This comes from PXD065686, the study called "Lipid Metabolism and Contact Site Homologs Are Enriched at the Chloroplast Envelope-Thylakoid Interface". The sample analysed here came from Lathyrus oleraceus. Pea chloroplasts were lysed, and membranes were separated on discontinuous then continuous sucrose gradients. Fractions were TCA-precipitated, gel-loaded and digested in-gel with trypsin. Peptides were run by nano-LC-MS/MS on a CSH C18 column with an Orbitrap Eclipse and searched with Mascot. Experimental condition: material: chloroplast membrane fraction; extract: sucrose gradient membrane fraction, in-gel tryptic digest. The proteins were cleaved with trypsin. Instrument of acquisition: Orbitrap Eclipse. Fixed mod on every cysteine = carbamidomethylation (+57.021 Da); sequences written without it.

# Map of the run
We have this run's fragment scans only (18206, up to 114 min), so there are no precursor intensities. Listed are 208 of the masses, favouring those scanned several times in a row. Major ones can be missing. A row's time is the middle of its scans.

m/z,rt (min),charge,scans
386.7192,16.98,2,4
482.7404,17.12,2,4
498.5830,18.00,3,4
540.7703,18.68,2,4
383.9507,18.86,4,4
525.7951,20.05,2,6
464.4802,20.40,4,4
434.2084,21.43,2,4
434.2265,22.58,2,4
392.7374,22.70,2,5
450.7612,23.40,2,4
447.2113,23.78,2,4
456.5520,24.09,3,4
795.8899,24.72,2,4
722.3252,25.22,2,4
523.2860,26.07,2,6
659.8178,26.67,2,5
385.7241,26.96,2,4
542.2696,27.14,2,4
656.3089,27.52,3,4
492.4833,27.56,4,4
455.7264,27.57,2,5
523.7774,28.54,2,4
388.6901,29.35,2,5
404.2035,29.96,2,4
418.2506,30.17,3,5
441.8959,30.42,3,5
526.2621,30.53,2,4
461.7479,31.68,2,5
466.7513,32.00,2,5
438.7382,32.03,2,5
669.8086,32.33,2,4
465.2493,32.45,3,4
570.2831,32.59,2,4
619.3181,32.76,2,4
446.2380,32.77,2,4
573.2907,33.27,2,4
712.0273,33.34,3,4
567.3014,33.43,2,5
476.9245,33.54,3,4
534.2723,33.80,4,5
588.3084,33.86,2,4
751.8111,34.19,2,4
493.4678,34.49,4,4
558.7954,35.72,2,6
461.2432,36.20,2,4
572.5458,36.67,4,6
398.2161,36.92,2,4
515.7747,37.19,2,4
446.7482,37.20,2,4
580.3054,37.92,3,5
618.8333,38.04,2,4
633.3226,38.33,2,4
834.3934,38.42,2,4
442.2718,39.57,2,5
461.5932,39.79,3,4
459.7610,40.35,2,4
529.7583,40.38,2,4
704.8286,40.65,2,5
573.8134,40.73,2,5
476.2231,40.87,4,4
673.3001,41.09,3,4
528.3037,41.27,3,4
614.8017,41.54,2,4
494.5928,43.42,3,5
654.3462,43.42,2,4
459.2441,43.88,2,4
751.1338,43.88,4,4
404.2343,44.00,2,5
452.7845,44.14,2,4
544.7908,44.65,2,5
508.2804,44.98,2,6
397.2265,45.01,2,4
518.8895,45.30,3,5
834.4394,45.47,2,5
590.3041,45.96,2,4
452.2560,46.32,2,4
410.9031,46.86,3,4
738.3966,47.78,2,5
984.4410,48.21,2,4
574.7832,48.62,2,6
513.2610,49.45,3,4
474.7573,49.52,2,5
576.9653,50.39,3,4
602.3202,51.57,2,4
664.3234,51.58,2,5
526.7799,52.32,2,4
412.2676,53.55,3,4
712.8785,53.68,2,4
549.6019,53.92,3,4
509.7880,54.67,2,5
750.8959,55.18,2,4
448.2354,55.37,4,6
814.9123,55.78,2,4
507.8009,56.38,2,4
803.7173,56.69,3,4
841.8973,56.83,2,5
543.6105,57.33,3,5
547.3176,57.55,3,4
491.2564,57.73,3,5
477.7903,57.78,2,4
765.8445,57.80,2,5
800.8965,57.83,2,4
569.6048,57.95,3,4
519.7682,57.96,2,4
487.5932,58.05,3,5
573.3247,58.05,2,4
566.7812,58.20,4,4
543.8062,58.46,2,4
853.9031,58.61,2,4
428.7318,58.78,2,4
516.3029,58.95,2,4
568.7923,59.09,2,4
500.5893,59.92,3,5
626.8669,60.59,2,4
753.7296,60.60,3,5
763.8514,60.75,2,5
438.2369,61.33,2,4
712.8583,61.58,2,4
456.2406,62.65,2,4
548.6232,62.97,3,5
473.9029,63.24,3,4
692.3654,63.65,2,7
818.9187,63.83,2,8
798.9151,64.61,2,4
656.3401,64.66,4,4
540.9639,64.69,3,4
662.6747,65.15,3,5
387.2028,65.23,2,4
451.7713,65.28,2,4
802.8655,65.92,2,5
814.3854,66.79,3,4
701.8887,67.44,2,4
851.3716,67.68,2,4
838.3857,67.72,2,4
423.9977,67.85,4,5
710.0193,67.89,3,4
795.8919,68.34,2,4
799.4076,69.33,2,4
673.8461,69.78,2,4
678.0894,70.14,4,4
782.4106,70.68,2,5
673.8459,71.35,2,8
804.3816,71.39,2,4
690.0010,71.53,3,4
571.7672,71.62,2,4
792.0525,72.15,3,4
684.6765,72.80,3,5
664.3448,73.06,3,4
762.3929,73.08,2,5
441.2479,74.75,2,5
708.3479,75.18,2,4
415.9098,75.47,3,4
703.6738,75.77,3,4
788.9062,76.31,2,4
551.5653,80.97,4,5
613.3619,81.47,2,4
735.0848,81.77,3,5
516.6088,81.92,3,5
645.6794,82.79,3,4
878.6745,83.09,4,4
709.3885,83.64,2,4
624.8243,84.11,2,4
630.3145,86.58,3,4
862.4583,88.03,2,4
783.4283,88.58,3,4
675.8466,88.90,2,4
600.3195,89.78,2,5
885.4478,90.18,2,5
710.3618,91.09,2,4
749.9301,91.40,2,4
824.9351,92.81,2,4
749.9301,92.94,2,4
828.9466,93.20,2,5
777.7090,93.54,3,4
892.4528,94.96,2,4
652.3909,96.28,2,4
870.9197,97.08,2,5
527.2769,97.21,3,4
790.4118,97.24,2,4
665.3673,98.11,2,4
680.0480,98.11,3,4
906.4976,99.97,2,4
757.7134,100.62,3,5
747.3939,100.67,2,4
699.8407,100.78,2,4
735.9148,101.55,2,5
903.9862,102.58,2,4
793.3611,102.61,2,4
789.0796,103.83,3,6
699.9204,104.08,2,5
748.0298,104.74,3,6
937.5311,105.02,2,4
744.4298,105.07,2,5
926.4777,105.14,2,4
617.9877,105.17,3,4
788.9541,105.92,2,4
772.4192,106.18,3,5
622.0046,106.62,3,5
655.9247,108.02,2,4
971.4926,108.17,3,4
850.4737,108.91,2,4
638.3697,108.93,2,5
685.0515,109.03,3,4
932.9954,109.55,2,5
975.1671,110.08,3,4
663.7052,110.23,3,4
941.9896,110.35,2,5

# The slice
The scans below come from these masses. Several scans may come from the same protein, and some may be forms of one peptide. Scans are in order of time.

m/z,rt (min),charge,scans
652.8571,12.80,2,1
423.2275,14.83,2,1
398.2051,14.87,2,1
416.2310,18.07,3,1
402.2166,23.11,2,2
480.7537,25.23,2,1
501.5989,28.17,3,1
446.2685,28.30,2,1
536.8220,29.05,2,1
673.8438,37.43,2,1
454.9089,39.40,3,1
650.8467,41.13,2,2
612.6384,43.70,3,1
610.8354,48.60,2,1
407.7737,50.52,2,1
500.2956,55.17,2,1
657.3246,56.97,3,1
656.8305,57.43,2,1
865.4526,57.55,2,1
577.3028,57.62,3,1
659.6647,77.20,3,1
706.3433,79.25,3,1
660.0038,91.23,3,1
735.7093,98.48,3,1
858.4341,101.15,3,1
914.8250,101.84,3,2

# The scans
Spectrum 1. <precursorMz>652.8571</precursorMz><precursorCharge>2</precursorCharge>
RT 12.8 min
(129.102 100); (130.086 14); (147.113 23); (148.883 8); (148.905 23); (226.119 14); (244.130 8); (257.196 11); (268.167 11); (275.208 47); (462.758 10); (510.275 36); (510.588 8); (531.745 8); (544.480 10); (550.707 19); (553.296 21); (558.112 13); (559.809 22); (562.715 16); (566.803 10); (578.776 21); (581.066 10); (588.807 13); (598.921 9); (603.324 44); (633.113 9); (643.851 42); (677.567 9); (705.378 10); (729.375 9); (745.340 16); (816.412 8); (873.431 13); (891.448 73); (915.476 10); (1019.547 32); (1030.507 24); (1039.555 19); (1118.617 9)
Identified fragments: 129.102: y1-H2O, 130.086: y1-NH3, 147.113: y1, 244.130: internal-DK, 257.196: y2-H2O, 268.167: b3-H2O, 275.208: y2, 510.275: y9^2, 559.809: y10^2, 603.324: y11^2, 643.851: prec-H2O^2, 705.378: y6, 729.375: b7, 816.412: b8, 873.431: y8-H2O, 891.448: y8, 915.476: b9, 1019.547: y9, 1030.507: b10, 1118.617: y10
What it could be:
1) VSVKGEESVDKK (99%)
Source protein: Uncharacterized protein (KIW84_074098, A0A9D4VSV0)

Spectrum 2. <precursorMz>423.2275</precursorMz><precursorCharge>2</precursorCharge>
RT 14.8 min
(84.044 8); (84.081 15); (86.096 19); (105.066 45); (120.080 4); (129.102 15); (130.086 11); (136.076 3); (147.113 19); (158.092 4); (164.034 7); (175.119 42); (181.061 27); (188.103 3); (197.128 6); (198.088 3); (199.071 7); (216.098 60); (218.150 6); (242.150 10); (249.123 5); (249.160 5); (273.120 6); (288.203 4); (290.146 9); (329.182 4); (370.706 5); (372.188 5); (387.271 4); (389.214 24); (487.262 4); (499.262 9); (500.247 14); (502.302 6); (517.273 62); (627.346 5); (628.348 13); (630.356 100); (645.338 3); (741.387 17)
Identified fragments: 84.044: imm. Q-NH3, 86.096: imm. L/I, 158.092: y1-NH3, 175.119: y1, 188.103: a2, 198.088: b2-H2O, 199.071: b2-NH3, 216.098: b2, 242.150: internal-QI, 273.120: y2-NH3, 290.146: y2, 329.182: b3, 370.706: y6-H2O^2, 372.188: y3-NH3, 389.214: y3, 499.262: y4-H2O, 500.247: y4-NH3, 517.273: y4, 630.356: y5, 741.387: y6-NH3
What it could be:
1) SQIQVDR (99%)
Source protein: DNA-directed RNA polymerase subunit beta'' (rpoC2, P12227)

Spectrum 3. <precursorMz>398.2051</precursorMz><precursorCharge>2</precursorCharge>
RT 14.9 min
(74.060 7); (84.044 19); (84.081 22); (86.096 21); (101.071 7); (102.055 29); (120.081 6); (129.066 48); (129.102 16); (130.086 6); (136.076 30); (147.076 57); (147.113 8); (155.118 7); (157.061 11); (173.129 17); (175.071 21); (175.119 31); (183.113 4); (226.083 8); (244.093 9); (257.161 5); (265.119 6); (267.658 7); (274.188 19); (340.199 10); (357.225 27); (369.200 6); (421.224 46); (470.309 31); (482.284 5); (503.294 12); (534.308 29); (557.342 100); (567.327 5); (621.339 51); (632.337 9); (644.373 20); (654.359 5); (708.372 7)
Identified fragments: 86.096: imm. L/I, 147.076: a2, 157.061: b2-H2O, 175.071: b2, 175.119: y1, 244.093: b3-H2O, 257.161: y2-NH3, 267.658: y4^2, 274.188: y2, 357.225: y3-CH4SO, 421.224: y3, 470.309: y4-CH4SO, 534.308: y4, 557.342: y5-CH4SO, 621.339: y5, 644.373: y6-CH4SO, 708.372: y6
What it could be:
1) SSSLM(+15.99)VR (99%)
Source protein: DNA-directed RNA polymerase subunit beta'' (rpoC2, P12227)

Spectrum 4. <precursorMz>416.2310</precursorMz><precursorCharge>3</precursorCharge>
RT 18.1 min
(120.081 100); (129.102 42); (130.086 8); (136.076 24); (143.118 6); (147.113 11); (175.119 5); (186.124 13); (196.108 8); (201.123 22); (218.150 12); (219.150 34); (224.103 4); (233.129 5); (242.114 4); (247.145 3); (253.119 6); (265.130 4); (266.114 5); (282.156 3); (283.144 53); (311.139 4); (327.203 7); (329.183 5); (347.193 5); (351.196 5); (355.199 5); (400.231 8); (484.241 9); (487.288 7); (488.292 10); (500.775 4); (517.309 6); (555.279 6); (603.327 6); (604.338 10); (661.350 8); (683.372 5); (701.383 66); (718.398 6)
Identified fragments: 120.081: imm. F, 129.102: y1-H2O, 130.086: y1-NH3, 147.113: y1, 186.124: internal-GK, 201.123: y2-NH3, 218.150: y2, 219.150: a2, 224.103: internal-PSG-H2O, 242.114: internal-PSG, 247.145: b2, 329.183: y3-H2O, 347.193: y3, 351.196: y7^2, 355.199: internal-PSGI, 484.241: internal-PSGIE, 500.775: y10^2, 555.279: internal-PSGIEA, 683.372: y7-H2O, 701.383: y7
What it could be:
1) FVNGKPSGIEAK (99%)
Source protein: Photosystem II reaction center Psb28 protein (KIW84_061754, A0A9D5A4L6)

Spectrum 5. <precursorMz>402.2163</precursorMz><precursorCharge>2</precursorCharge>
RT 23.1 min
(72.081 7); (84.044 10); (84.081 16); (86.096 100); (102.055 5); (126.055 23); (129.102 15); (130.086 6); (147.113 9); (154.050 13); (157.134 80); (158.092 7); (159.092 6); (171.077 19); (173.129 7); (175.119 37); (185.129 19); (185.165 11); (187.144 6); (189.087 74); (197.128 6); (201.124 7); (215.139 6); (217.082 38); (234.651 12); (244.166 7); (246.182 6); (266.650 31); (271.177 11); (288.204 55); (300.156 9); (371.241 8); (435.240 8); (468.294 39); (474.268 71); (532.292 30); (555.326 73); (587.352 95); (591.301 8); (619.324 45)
Identified fragments: 84.044: imm. E-H2O, 86.096: imm. L/I, 102.055: imm. E, 158.092: y1-NH3, 175.119: y1, 189.087: a2, 217.082: b2, 271.177: y2-NH3, 288.204: y2, 300.156: internal-ELG, 474.268: y4, 587.352: y5
What it could be:
1) SELGEIR (95%)
Source protein: Uncharacterized protein (KIW84_025246, A0A9D4YJ12)

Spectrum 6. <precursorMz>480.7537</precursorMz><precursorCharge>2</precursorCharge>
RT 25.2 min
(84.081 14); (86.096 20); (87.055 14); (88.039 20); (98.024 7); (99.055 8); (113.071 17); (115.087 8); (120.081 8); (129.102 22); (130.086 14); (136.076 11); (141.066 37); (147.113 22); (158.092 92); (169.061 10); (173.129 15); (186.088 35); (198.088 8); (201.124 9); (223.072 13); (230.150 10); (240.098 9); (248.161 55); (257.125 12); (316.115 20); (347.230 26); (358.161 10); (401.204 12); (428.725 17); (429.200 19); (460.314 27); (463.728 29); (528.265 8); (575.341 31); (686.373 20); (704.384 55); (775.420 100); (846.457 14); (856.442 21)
Identified fragments: 84.081: imm. K-NH3, 86.096: imm. L/I, 87.055: a1, 88.039: imm. D, 129.102: y1-H2O, 130.086: y1-NH3, 147.113: y1, 158.092: a2, 169.061: b2-NH3, 173.129: internal-VT-CO, 186.088: b2, 201.124: internal-VT, 230.150: y2-H2O, 240.098: b3-NH3, 248.161: y2, 257.125: b3, 316.115: internal-AED, 347.230: y3, 358.161: internal-EDL, 429.200: internal-AEDL, 460.314: y4, 575.341: y5, 686.373: y6-H2O, 704.384: y6, 775.420: y7, 846.457: y8
What it could be:
1) NAAEDLVTK (99%)
Source protein: Uncharacterized protein (KIW84_074098, A0A9D4VSV0)

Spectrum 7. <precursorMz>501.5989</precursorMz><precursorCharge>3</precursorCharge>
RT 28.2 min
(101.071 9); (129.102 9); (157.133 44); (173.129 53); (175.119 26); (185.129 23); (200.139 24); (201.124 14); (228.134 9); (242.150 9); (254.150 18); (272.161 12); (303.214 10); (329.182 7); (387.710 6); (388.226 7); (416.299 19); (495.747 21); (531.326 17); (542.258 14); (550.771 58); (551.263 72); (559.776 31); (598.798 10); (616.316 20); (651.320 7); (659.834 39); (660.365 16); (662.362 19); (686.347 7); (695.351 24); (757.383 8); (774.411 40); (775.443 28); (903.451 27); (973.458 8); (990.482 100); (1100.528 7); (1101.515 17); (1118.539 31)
Identified fragments: 101.071: imm. Q, 157.133: a2, 173.129: internal-SL-CO, 175.119: y1, 185.129: b2, 200.139: y3-NH3^2, 201.124: internal-SL, 242.150: internal-LQ, 254.150: b3-H2O, 272.161: b3, 303.214: y2, 329.182: internal-SLQ, 387.710: y6^2, 416.299: y3, 495.747: y8^2, 531.326: y4, 550.771: y9-H2O^2, 551.263: y9-NH3^2, 559.776: y9^2, 616.316: y10^2, 651.320: y11-NH3^2, 659.834: y11^2, 660.365: y5, 686.347: y12-H2O^2, 695.351: y12^2, 757.383: y6-NH3, 774.411: y6, 903.451: y7, 973.458: y8-NH3, 990.482: y8, 1100.528: y9-H2O, 1101.515: y9-NH3, 1118.539: y9
What it could be:
1) LASLQSENEDLKR (99%)
Source protein: Uncharacterized protein (KIW84_074098, A0A9D4VSV0)

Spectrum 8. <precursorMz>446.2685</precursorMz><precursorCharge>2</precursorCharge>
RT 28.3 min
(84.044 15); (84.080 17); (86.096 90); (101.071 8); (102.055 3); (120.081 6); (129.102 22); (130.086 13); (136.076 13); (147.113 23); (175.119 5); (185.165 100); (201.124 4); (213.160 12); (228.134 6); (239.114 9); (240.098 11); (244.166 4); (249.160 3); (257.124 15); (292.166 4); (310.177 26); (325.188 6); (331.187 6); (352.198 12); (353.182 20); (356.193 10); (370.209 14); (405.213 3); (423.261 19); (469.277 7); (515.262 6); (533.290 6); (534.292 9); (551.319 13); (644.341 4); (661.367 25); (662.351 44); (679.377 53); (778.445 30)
Identified fragments: 84.044: imm. Q-NH3, 84.080: imm. K-NH3, 86.096: imm. L/I, 101.071: imm. Q, 129.102: y1-H2O, 130.086: y1-NH3, 136.076: imm. Y, 147.113: y1, 185.165: a2, 213.160: b2, 228.134: internal-VQ, 257.124: internal-QQ, 292.166: y2-H2O, 310.177: y2, 356.193: internal-VQQ, 370.209: internal-QQL, 405.213: internal-QLY, 423.261: y3, 469.277: b4, 534.292: y4-NH3, 551.319: y4, 662.351: y5-NH3, 679.377: y5, 778.445: y6
What it could be:
1) LVQQLYK (99%)
Source protein: ACT domain-containing protein (KIW84_071645, A0A9D4ZTD7)

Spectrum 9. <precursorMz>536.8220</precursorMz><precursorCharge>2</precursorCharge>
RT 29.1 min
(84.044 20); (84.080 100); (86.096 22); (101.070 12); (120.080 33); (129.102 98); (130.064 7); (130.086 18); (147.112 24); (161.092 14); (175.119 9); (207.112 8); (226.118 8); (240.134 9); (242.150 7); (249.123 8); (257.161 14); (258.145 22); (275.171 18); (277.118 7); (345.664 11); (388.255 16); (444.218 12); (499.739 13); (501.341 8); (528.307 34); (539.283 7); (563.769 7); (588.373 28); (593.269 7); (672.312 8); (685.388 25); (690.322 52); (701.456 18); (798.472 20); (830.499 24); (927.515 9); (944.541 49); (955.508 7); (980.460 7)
Identified fragments: 84.044: imm. E-H2O, 84.080: imm. K-NH3, 86.096: imm. L/I, 101.070: imm. Q, 129.102: y1-H2O, 130.086: y1-NH3, 147.112: y1, 226.118: b2-NH3, 242.150: internal-LQ, 257.161: y2-H2O, 258.145: y2-NH3, 275.171: y2, 388.255: y3, 501.341: y4, 528.307: prec-NH3^2, 588.373: y5, 685.388: b6, 701.456: y6, 798.472: b7, 830.499: y7, 927.515: y8-NH3, 944.541: y8
What it could be:
1) KNEISLLQK (99%)
Source protein: Uncharacterized protein (KIW84_074098, A0A9D4VSV0)

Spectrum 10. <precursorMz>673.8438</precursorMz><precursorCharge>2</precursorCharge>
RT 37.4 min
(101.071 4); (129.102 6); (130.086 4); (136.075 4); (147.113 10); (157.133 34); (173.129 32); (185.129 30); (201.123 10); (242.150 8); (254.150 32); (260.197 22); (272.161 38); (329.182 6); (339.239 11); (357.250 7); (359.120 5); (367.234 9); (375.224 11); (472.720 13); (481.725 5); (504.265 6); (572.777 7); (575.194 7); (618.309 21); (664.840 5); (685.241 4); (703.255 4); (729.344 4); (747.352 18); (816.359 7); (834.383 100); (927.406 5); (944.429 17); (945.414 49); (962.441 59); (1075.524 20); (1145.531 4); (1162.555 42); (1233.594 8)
Against scan 7, this peptide measures about 156.10 Da lighter. The peaks in common include scan 7's b2 and b3. Moved by the same mass: that scan's y2 to 147.113 (y1 here), y3 to 260.197 (y2 here), y4 to 375.224 (y3 here), y5 to 504.265 (y4 here), y6 to 618.309 (y5 here).
Identified fragments: 101.071: imm. Q, 129.102: y1-H2O, 130.086: y1-NH3, 147.113: y1, 157.133: a2, 173.129: internal-SL-CO, 185.129: b2, 201.123: internal-SL, 242.150: internal-LQ, 254.150: b3-H2O, 260.197: y2, 272.161: b3, 329.182: internal-SLQ, 359.120: internal-NED, 367.234: b4-H2O, 375.224: y3, 472.720: y8-H2O^2, 481.725: y8^2, 504.265: y4, 572.777: y10-H2O^2, 618.309: y5, 664.840: prec-H2O^2, 729.344: y6-H2O, 747.352: y6, 834.383: y7, 944.429: y8-H2O, 945.414: y8-NH3, 962.441: y8, 1075.524: y9, 1145.531: y10-NH3, 1162.555: y10, 1233.594: y11
What it could be:
1) LASLQSENEDLK (99%)
Source protein: Uncharacterized protein (KIW84_074098, A0A9D4VSV0)

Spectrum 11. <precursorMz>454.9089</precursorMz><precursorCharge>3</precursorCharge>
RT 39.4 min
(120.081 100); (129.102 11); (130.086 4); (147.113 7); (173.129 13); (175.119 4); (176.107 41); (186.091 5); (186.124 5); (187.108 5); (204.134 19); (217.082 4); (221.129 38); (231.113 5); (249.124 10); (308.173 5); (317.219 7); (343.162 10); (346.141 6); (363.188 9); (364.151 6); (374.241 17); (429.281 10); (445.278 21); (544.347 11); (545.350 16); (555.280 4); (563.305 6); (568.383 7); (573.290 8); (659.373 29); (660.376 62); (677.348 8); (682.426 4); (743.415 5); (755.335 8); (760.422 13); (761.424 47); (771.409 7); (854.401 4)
Identified fragments: 129.102: y1-H2O, 130.086: y1-NH3, 147.113: y1, 363.188: y3, 555.280: b5-H2O, 563.305: y5, 573.290: b5, 677.348: y6
What it could be:
1) KLEDSLNSLSEK (90%)
Source protein: Uncharacterized protein (KIW84_074098, A0A9D4VSV0)
Likely also present: FTDVAGLGK (2+), giving 204.134: y2, 249.124: b2, 317.219: y3, 364.151: b3, 374.241: y4, 445.278: y5, 544.347: y6, 659.373: y7, 760.422: y8

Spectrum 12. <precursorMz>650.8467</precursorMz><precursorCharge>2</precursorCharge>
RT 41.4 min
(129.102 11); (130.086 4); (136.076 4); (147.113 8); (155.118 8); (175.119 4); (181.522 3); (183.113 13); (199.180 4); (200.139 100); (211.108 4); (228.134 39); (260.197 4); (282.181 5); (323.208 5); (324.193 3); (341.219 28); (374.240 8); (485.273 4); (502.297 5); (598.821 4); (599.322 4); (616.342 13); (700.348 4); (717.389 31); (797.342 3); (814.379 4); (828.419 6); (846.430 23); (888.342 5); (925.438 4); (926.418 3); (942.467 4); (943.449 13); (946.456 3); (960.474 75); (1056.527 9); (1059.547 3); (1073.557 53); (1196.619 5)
Identified fragments: 129.102: y1-H2O, 130.086: y1-NH3, 147.113: y1, 200.139: a2, 211.108: b2-NH3, 228.134: b2, 260.197: y2, 323.208: b3-H2O, 324.193: b3-NH3, 341.219: b3, 374.240: y3, 485.273: y4-NH3, 502.297: y4, 616.342: y5, 717.389: y6, 828.419: y7-H2O, 846.430: y7, 942.467: y8-H2O, 943.449: y8-NH3, 960.474: y8, 1056.527: y9-NH3, 1073.557: y9
What it could be:
1) NLLNETNQNLK (99%)
Source protein: Uncharacterized protein (KIW84_074098, A0A9D4VSV0)

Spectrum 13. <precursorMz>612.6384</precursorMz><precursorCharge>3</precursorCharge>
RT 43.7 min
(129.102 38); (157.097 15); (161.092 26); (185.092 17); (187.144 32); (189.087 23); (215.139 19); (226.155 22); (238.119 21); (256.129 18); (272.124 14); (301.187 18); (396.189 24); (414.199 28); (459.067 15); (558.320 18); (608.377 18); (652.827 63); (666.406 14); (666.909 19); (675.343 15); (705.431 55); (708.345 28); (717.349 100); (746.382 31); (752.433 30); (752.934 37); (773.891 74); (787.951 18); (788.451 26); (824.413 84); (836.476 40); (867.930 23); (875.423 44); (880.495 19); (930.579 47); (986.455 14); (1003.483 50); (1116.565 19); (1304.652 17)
Identified fragments: 129.102: y1-H2O, 161.092: a2, 187.144: internal-TL-CO, 189.087: b2, 215.139: internal-TL, 272.124: b3-H2O, 652.827: y11^2, 675.343: y5, 708.345: y12-H2O^2, 717.349: y12^2, 746.382: y6, 773.891: y13^2, 824.413: y14^2, 867.930: y15^2, 875.423: y7, 986.455: y8-NH3, 1003.483: y8, 1116.565: y9, 1304.652: y11
What it could be:
1) TSTLESTLQEANEREK (99%)
Source protein: Uncharacterized protein (KIW84_074098, A0A9D4VSV0)

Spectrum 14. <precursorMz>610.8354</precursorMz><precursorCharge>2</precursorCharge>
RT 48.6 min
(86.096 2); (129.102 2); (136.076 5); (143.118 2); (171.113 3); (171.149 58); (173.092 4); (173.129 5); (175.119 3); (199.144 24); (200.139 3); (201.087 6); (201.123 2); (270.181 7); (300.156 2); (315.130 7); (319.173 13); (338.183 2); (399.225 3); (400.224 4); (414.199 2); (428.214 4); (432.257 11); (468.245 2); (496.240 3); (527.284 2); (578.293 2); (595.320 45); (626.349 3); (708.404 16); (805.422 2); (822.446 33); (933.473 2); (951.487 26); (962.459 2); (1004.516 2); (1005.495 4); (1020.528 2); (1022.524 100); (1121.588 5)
Identified fragments: 86.096: imm. L/I, 136.076: imm. Y, 143.118: internal-VA-CO, 171.113: internal-VA, 171.149: a2, 173.092: internal-AE-CO, 175.119: y1, 199.144: b2, 201.087: internal-AE, 270.181: b3, 300.156: internal-VAE, 315.130: internal-AEN, 319.173: y3, 399.225: b4, 414.199: internal-VAEN, 428.214: internal-AENI, 432.257: y4, 496.240: b5-NH3, 578.293: y5-NH3, 595.320: y5, 626.349: b6, 708.404: y6, 805.422: y7-NH3, 822.446: y7, 933.473: y8-H2O, 951.487: y8, 1004.516: y9-H2O, 1005.495: y9-NH3, 1022.524: y9, 1121.588: y10
What it could be:
1) VVAENIYIGSR (99%)
Source protein: DNA-directed RNA polymerase subunit beta'' (rpoC2, P12227)

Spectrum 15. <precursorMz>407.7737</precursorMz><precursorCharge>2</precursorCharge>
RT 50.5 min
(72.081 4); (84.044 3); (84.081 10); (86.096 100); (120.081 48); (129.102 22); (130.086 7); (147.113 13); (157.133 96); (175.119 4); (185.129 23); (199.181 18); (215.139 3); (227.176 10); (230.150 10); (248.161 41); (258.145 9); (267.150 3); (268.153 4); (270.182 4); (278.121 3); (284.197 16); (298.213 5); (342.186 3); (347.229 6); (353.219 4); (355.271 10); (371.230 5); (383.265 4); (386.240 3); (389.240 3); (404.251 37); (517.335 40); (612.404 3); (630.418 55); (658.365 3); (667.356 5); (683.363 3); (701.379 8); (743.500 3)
Identified fragments: 72.081: imm. V, 84.081: imm. K-NH3, 86.096: imm. L/I, 129.102: y1-H2O, 130.086: y1-NH3, 147.113: y1, 157.133: a2, 185.129: b2, 199.181: internal-LL-CO, 227.176: internal-LL, 230.150: y2-H2O, 248.161: y2, 258.145: internal-GVT, 270.182: internal-LGV, 284.197: internal-LLG, 298.213: b3, 347.229: y3, 371.230: internal-LGVT, 383.265: internal-LLGV, 386.240: y4-H2O, 404.251: y4, 517.335: y5, 612.404: y6-H2O, 630.418: y6, 743.500: y7
What it could be:
1) ALLLGVTK (99%)
Source protein: DNA-directed RNA polymerase subunit beta'' (rpoC2, P12227)

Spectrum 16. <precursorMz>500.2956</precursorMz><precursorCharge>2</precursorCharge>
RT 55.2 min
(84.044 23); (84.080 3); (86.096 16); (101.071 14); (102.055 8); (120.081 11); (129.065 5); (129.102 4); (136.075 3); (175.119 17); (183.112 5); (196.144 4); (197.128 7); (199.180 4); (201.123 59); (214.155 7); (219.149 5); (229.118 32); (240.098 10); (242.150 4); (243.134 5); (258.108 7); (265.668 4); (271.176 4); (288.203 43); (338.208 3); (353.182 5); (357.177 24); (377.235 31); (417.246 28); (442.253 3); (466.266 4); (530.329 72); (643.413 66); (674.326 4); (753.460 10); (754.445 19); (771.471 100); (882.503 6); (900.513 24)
Identified fragments: 84.044: imm. E-H2O, 86.096: imm. L/I, 101.071: imm. Q, 102.055: imm. E, 175.119: y1, 201.123: a2, 214.155: internal-QI-CO, 229.118: b2, 240.098: internal-EQ-H2O, 242.150: internal-QI, 243.134: internal-LE, 258.108: internal-EQ, 265.668: y4^2, 271.176: y2-NH3, 288.203: y2, 357.177: b3, 377.235: y6-H2O^2, 417.246: y3, 530.329: y4, 643.413: y5, 753.460: y6-H2O, 754.445: y6-NH3, 771.471: y6, 882.503: y7-H2O, 900.513: y7
What it could be:
1) VEQILEIR (99%)
Source protein: DNA-directed RNA polymerase subunit beta'' (rpoC2, P12227)

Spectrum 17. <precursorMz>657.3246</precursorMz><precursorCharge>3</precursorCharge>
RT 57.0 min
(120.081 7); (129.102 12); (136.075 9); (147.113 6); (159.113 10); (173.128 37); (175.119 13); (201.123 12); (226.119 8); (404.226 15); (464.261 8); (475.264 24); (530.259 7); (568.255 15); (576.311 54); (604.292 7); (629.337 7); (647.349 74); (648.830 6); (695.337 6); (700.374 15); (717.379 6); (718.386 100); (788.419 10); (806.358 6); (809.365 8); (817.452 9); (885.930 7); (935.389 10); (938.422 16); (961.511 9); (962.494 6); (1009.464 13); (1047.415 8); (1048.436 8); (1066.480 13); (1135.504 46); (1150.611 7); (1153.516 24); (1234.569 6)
Identified fragments: 173.128: a2, 175.119: y1, 201.123: b2, 404.226: y3, 475.264: y4, 568.255: b11-H2O^2, 576.311: y5, 629.337: y6-H2O, 647.349: y6, 695.337: b6, 700.374: y7-H2O, 718.386: y7, 817.452: y8, 938.422: b8, 961.511: y10, 1009.464: b9, 1066.480: b10, 1135.504: b11-H2O, 1153.516: b11, 1234.569: b12-H2O
What it could be:
1) SLEDLHNEAGSVAATATQR (99%)
Source protein: Uncharacterized protein (KIW84_074098, A0A9D4VSV0)

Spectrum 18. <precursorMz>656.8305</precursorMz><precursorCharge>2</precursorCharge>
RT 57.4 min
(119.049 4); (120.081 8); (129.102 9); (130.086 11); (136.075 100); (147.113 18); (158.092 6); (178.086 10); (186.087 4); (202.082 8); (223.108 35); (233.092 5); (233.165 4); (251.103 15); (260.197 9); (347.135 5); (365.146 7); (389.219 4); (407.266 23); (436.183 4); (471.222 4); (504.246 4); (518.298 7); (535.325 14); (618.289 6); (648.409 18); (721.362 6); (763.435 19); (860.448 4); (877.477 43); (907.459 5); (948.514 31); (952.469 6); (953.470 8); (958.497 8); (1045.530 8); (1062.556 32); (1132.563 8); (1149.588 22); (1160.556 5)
Identified fragments: 120.081: imm. F, 129.102: y1-H2O, 130.086: y1-NH3, 136.075: imm. Y, 147.113: y1, 158.092: internal-NA-CO, 186.087: internal-NA, 202.082: internal-SN, 223.108: a2, 233.092: b2-H2O, 251.103: b2, 260.197: y2, 347.135: b3-H2O, 365.146: b3, 389.219: internal-LQF, 407.266: y3, 436.183: b4, 471.222: internal-NDLQ, 504.246: internal-DLQF, 518.298: y4-NH3, 535.325: y4, 648.409: y5, 763.435: y6, 860.448: y7-NH3, 877.477: y7, 948.514: y8, 1045.530: y9-NH3, 1062.556: y9, 1132.563: y10-NH3, 1149.588: y10
What it could be:
1) YSNANDLQFIK (99%)
Source protein: Photosystem II reaction center Psb28 protein (KIW84_061754, A0A9D5A4L6)

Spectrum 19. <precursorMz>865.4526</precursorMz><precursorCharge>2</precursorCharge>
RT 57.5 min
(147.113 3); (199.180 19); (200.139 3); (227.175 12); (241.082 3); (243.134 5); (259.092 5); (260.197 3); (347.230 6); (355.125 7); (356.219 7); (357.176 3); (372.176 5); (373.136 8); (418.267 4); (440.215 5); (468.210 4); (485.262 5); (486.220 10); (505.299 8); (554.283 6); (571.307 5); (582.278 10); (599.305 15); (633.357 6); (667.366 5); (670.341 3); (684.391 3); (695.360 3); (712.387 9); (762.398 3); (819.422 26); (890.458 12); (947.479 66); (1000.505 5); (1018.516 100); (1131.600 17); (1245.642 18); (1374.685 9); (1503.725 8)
Identified fragments: 147.113: y1, 199.180: a2, 227.175: b2, 241.082: internal-EE-H2O, 243.134: internal-LE, 259.092: internal-EE, 260.197: y2, 347.230: y3, 355.125: internal-EEN-H2O, 356.219: b3, 357.176: internal-ENI, 372.176: internal-LEE, 373.136: internal-EEN, 418.267: y4, 485.262: b4, 486.220: internal-LEEN, 505.299: y5, 571.307: a5, 582.278: b5-NH3, 599.305: b5, 633.357: y6, 684.391: a6, 695.360: b6-NH3, 712.387: b6, 762.398: y7, 819.422: y8, 890.458: y9, 947.479: y10, 1000.505: y11-H2O, 1018.516: y11, 1131.600: y12, 1245.642: y13, 1374.685: y14, 1503.725: y15
What it could be:
1) ILEENIAGAGEQSASLK (99%)
Source protein: Uncharacterized protein (KIW84_074098, A0A9D4VSV0)

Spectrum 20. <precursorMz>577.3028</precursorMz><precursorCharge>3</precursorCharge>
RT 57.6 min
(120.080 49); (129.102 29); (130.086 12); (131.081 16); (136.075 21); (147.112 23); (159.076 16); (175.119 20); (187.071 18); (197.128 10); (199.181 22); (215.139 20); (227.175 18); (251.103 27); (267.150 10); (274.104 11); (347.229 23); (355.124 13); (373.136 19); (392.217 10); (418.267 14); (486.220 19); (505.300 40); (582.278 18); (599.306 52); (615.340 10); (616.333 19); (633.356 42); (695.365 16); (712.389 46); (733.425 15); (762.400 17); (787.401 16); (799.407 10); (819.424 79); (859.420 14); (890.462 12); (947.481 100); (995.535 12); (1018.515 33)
The same neutral mass as scan 19, in a different charge state and at about the same time. Recurring here: scan 19's y4, y5, y6, y7, y8, y9, y10 and y11.
Identified fragments: 129.102: y1-H2O, 130.086: y1-NH3, 131.081: internal-SA-CO, 147.112: y1, 159.076: internal-SA, 187.071: internal-GE, 199.181: a2, 227.175: b2, 347.229: y3, 355.124: internal-EEN-H2O, 373.136: internal-EEN, 418.267: y4, 486.220: internal-LEEN, 505.300: y5, 582.278: b5-NH3, 599.306: b5, 615.340: y6-H2O, 616.333: y6-NH3, 633.356: y6, 695.365: b6-NH3, 712.389: b6, 762.400: y7, 819.424: y8, 890.462: y9, 947.481: y10, 1018.515: y11
What it could be:
1) ILEENIAGAGEQSASLK (99%)
Source protein: Uncharacterized protein (KIW84_074098, A0A9D4VSV0)

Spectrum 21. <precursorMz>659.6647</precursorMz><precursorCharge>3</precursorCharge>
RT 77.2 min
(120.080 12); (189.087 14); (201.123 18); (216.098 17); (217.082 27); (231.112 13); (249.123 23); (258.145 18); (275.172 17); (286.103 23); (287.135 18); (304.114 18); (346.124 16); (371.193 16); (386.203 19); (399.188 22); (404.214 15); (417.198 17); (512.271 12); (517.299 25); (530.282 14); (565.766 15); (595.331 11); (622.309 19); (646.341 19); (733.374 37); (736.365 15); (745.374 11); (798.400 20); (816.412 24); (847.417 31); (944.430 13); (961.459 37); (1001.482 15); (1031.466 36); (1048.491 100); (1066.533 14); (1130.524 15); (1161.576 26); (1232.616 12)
Identified fragments: 189.087: a2, 201.123: internal-SL, 216.098: internal-SQ, 217.082: b2, 258.145: y2-NH3, 275.172: y2, 286.103: b3-H2O, 287.135: internal-SQA, 304.114: b3, 371.193: internal-LEQ, 386.203: y3-H2O, 399.188: b4-H2O, 404.214: y3, 417.198: b4, 512.271: b5-H2O, 517.299: y4, 530.282: b5, 646.341: y5, 733.374: y6, 745.374: b7, 798.400: b8-H2O, 816.412: b8, 847.417: y7, 944.430: y8-NH3, 961.459: y8, 1031.466: y9-NH3, 1048.491: y9, 1161.576: y10, 1232.616: y11
What it could be:
1) TDSLLSQALSNNSELEQK (99%)
Source protein: Uncharacterized protein (KIW84_074098, A0A9D4VSV0)

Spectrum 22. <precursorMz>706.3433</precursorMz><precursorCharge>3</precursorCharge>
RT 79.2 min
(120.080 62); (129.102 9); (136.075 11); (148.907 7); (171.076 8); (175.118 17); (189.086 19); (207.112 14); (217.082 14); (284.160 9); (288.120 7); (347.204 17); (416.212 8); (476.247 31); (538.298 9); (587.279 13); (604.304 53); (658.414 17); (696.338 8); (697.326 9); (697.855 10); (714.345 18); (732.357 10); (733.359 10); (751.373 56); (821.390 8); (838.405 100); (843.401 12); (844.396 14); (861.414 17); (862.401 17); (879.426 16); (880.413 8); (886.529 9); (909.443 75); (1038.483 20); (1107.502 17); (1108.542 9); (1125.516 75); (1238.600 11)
Identified fragments: 120.080: imm. F, 171.076: b2-H2O, 175.118: y1, 189.086: b2, 217.082: internal-SE, 284.160: b3-H2O, 288.120: internal-SEA, 347.204: y3, 416.212: b4, 476.247: y4, 587.279: y5-NH3, 604.304: y5, 714.345: b7-H2O, 732.357: b7, 733.359: y6-H2O, 751.373: y6, 838.405: y7, 861.414: b8-H2O, 862.401: b8-NH3, 879.426: b8, 909.443: y8, 1038.483: y9, 1107.502: y10-H2O, 1125.516: y10, 1238.600: y11
What it could be:
1) TSLNTQSFISEASFQETAR (99%)
Source protein: DNA-directed RNA polymerase subunit beta'' (rpoC2, P12227)

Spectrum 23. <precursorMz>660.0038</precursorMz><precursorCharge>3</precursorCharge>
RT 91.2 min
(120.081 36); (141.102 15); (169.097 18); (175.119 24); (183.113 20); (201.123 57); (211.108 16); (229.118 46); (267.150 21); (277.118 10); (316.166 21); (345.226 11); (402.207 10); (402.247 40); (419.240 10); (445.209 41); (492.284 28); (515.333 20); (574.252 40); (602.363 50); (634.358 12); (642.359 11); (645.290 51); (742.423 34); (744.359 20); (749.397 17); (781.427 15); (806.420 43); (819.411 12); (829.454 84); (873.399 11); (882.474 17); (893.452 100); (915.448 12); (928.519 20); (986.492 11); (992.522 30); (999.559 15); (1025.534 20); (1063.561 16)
Identified fragments: 120.081: imm. F, 141.102: internal-PA-CO, 169.097: internal-PA, 175.119: y1, 201.123: a2, 211.108: b2-H2O, 229.118: b2, 277.118: internal-FE, 316.166: internal-PAF, 345.226: y3, 402.247: y4, 445.209: internal-PAFE, 492.284: b5-H2O, 515.333: y5, 574.252: internal-PAFEE, 602.363: y6, 645.290: internal-PAFEEA, 742.423: y8-CH4SO, 749.397: y7, 806.420: y8, 829.454: y9-CH4SO, 893.452: y9, 915.448: b8, 928.519: y10-CH4SO, 986.492: b9, 992.522: y10, 999.559: y11-CH4SO, 1063.561: y11
What it could be:
1) EVIPAFEEAVSGM(+15.99)SLGGIR (99%)
Source protein: peptidylprolyl isomerase (KIW84_036278, A0A9D4Y465)

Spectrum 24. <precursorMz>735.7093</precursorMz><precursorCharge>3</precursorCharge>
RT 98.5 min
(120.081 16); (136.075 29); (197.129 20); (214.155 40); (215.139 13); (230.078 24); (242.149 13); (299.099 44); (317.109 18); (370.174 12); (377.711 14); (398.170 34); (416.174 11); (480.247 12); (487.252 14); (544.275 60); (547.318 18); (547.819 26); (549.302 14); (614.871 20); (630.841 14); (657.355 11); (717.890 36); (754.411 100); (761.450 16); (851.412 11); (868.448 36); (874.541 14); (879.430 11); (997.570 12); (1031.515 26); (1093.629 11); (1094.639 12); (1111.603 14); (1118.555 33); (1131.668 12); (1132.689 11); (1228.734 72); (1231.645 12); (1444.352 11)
Identified fragments: -
What it could be: no reliable match

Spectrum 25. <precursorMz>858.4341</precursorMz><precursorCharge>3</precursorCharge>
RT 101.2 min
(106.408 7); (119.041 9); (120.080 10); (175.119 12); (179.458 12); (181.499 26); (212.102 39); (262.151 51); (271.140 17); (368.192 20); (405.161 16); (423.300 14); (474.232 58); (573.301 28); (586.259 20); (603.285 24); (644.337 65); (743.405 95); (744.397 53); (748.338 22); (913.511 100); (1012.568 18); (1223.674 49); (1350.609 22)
Identified fragments: 120.080: imm. F, 175.119: y1, 212.102: internal-PN, 262.151: y2, 271.140: b3, 368.192: internal-PNVG, 405.161: internal-PFC, 474.232: y4, 573.301: y5, 586.259: b6-NH3, 603.285: b6, 644.337: y6, 743.405: y7, 748.338: internal-PFCTIE, 913.511: y9, 1012.568: y10, 1223.674: y12, 1350.609: b12
What it could be:
1) AQAANFPFCTIEPNVGIVAVPDSR (90%)
Source protein: Obg-like ATPase 1 (KIW84_044067, A0A9D5ASJ5)

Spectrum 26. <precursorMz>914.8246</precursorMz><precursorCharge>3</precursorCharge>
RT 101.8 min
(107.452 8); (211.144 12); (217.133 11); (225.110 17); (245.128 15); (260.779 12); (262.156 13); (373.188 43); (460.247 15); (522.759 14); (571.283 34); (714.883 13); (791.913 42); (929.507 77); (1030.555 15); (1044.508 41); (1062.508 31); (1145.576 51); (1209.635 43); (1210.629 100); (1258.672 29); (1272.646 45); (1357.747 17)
Identified fragments: 211.144: b2, 460.247: y4, 929.507: y9, 1030.555: y10, 1044.508: b10-H2O, 1062.508: b10, 1145.576: y11, 1258.672: y12, 1272.646: b12, 1357.747: y13
What it could be:
1) LPVNSFTDSTPLIVIDTPSSVVQQGK (90%)
Source protein: Mitochondrial Rho GTPase (KIW84_061693, A0A9D4W4X0)

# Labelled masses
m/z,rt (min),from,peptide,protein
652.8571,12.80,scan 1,VSVKGEESVDKK,Uncharacterized protein (A0A9D4VSV0)
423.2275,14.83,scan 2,SQIQVDR,rpoC2
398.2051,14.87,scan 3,SSSLM(+15.99)VR,rpoC2
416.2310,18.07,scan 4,FVNGKPSGIEAK,Photosystem II reaction center Psb28 protein (A0A9D5A4L6)
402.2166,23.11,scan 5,SELGEIR,Uncharacterized protein (A0A9D4YJ12)
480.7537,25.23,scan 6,NAAEDLVTK,Uncharacterized protein (A0A9D4VSV0)
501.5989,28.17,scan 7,LASLQSENEDLKR,Uncharacterized protein (A0A9D4VSV0)
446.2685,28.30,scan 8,LVQQLYK,ACT domain-containing protein (A0A9D4ZTD7)
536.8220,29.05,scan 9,KNEISLLQK,Uncharacterized protein (A0A9D4VSV0)
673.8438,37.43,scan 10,LASLQSENEDLK,Uncharacterized protein (A0A9D4VSV0)
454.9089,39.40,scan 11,KLEDSLNSLSEK,Uncharacterized protein (A0A9D4VSV0)
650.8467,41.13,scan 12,NLLNETNQNLK,Uncharacterized protein (A0A9D4VSV0)
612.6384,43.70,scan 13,TSTLESTLQEANEREK,Uncharacterized protein (A0A9D4VSV0)
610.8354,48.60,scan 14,VVAENIYIGSR,rpoC2
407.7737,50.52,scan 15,ALLLGVTK,rpoC2
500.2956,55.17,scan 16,VEQILEIR,rpoC2
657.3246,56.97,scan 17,SLEDLHNEAGSVAATATQR,Uncharacterized protein (A0A9D4VSV0)
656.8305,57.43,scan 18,YSNANDLQFIK,Photosystem II reaction center Psb28 protein (A0A9D5A4L6)
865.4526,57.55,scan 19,ILEENIAGAGEQSASLK,Uncharacterized protein (A0A9D4VSV0)
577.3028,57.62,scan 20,ILEENIAGAGEQSASLK,Uncharacterized protein (A0A9D4VSV0)
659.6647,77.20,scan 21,TDSLLSQALSNNSELEQK,Uncharacterized protein (A0A9D4VSV0)
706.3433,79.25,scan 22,TSLNTQSFISEASFQETAR,rpoC2
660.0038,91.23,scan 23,EVIPAFEEAVSGM(+15.99)SLGGIR,peptidylprolyl isomerase (A0A9D4Y465)
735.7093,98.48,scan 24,unlabelled,-
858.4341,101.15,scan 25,AQAANFPFCTIEPNVGIVAVPDSR,Obg-like ATPase 1 (A0A9D5ASJ5)
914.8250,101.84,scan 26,LPVNSFTDSTPLIVIDTPSSVVQQGK,Mitochondrial Rho GTPase (A0A9D4W4X0)

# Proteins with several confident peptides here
- Scans 1, 6, 7, 9, 10, 11, 12, 13, 17, 19, 20 and 21: 11 peptides of Uncharacterized protein (KIW84_074098, A0A9D4VSV0). These scans cover residues 432-449, 452-470, 681-696, 711-722, 827-843, 853-865, 1075-1083, 1103-1113, 1253-1261 and 1277-1288 of its 1360 residues.
- Scans 2, 3, 14, 15, 16 and 22: 6 peptides of DNA-directed RNA polymerase subunit beta'' (rpoC2, P12227). These scans cover residues 44-54, 451-457, 471-477, 938-945 and 1058-1084 of its 1163 residues.
- Scans 4 and 18: 2 peptides of Photosystem II reaction center Psb28 protein (KIW84_061754, A0A9D5A4L6). These scans cover residues 142-153 and 172-182 of its 183 residues.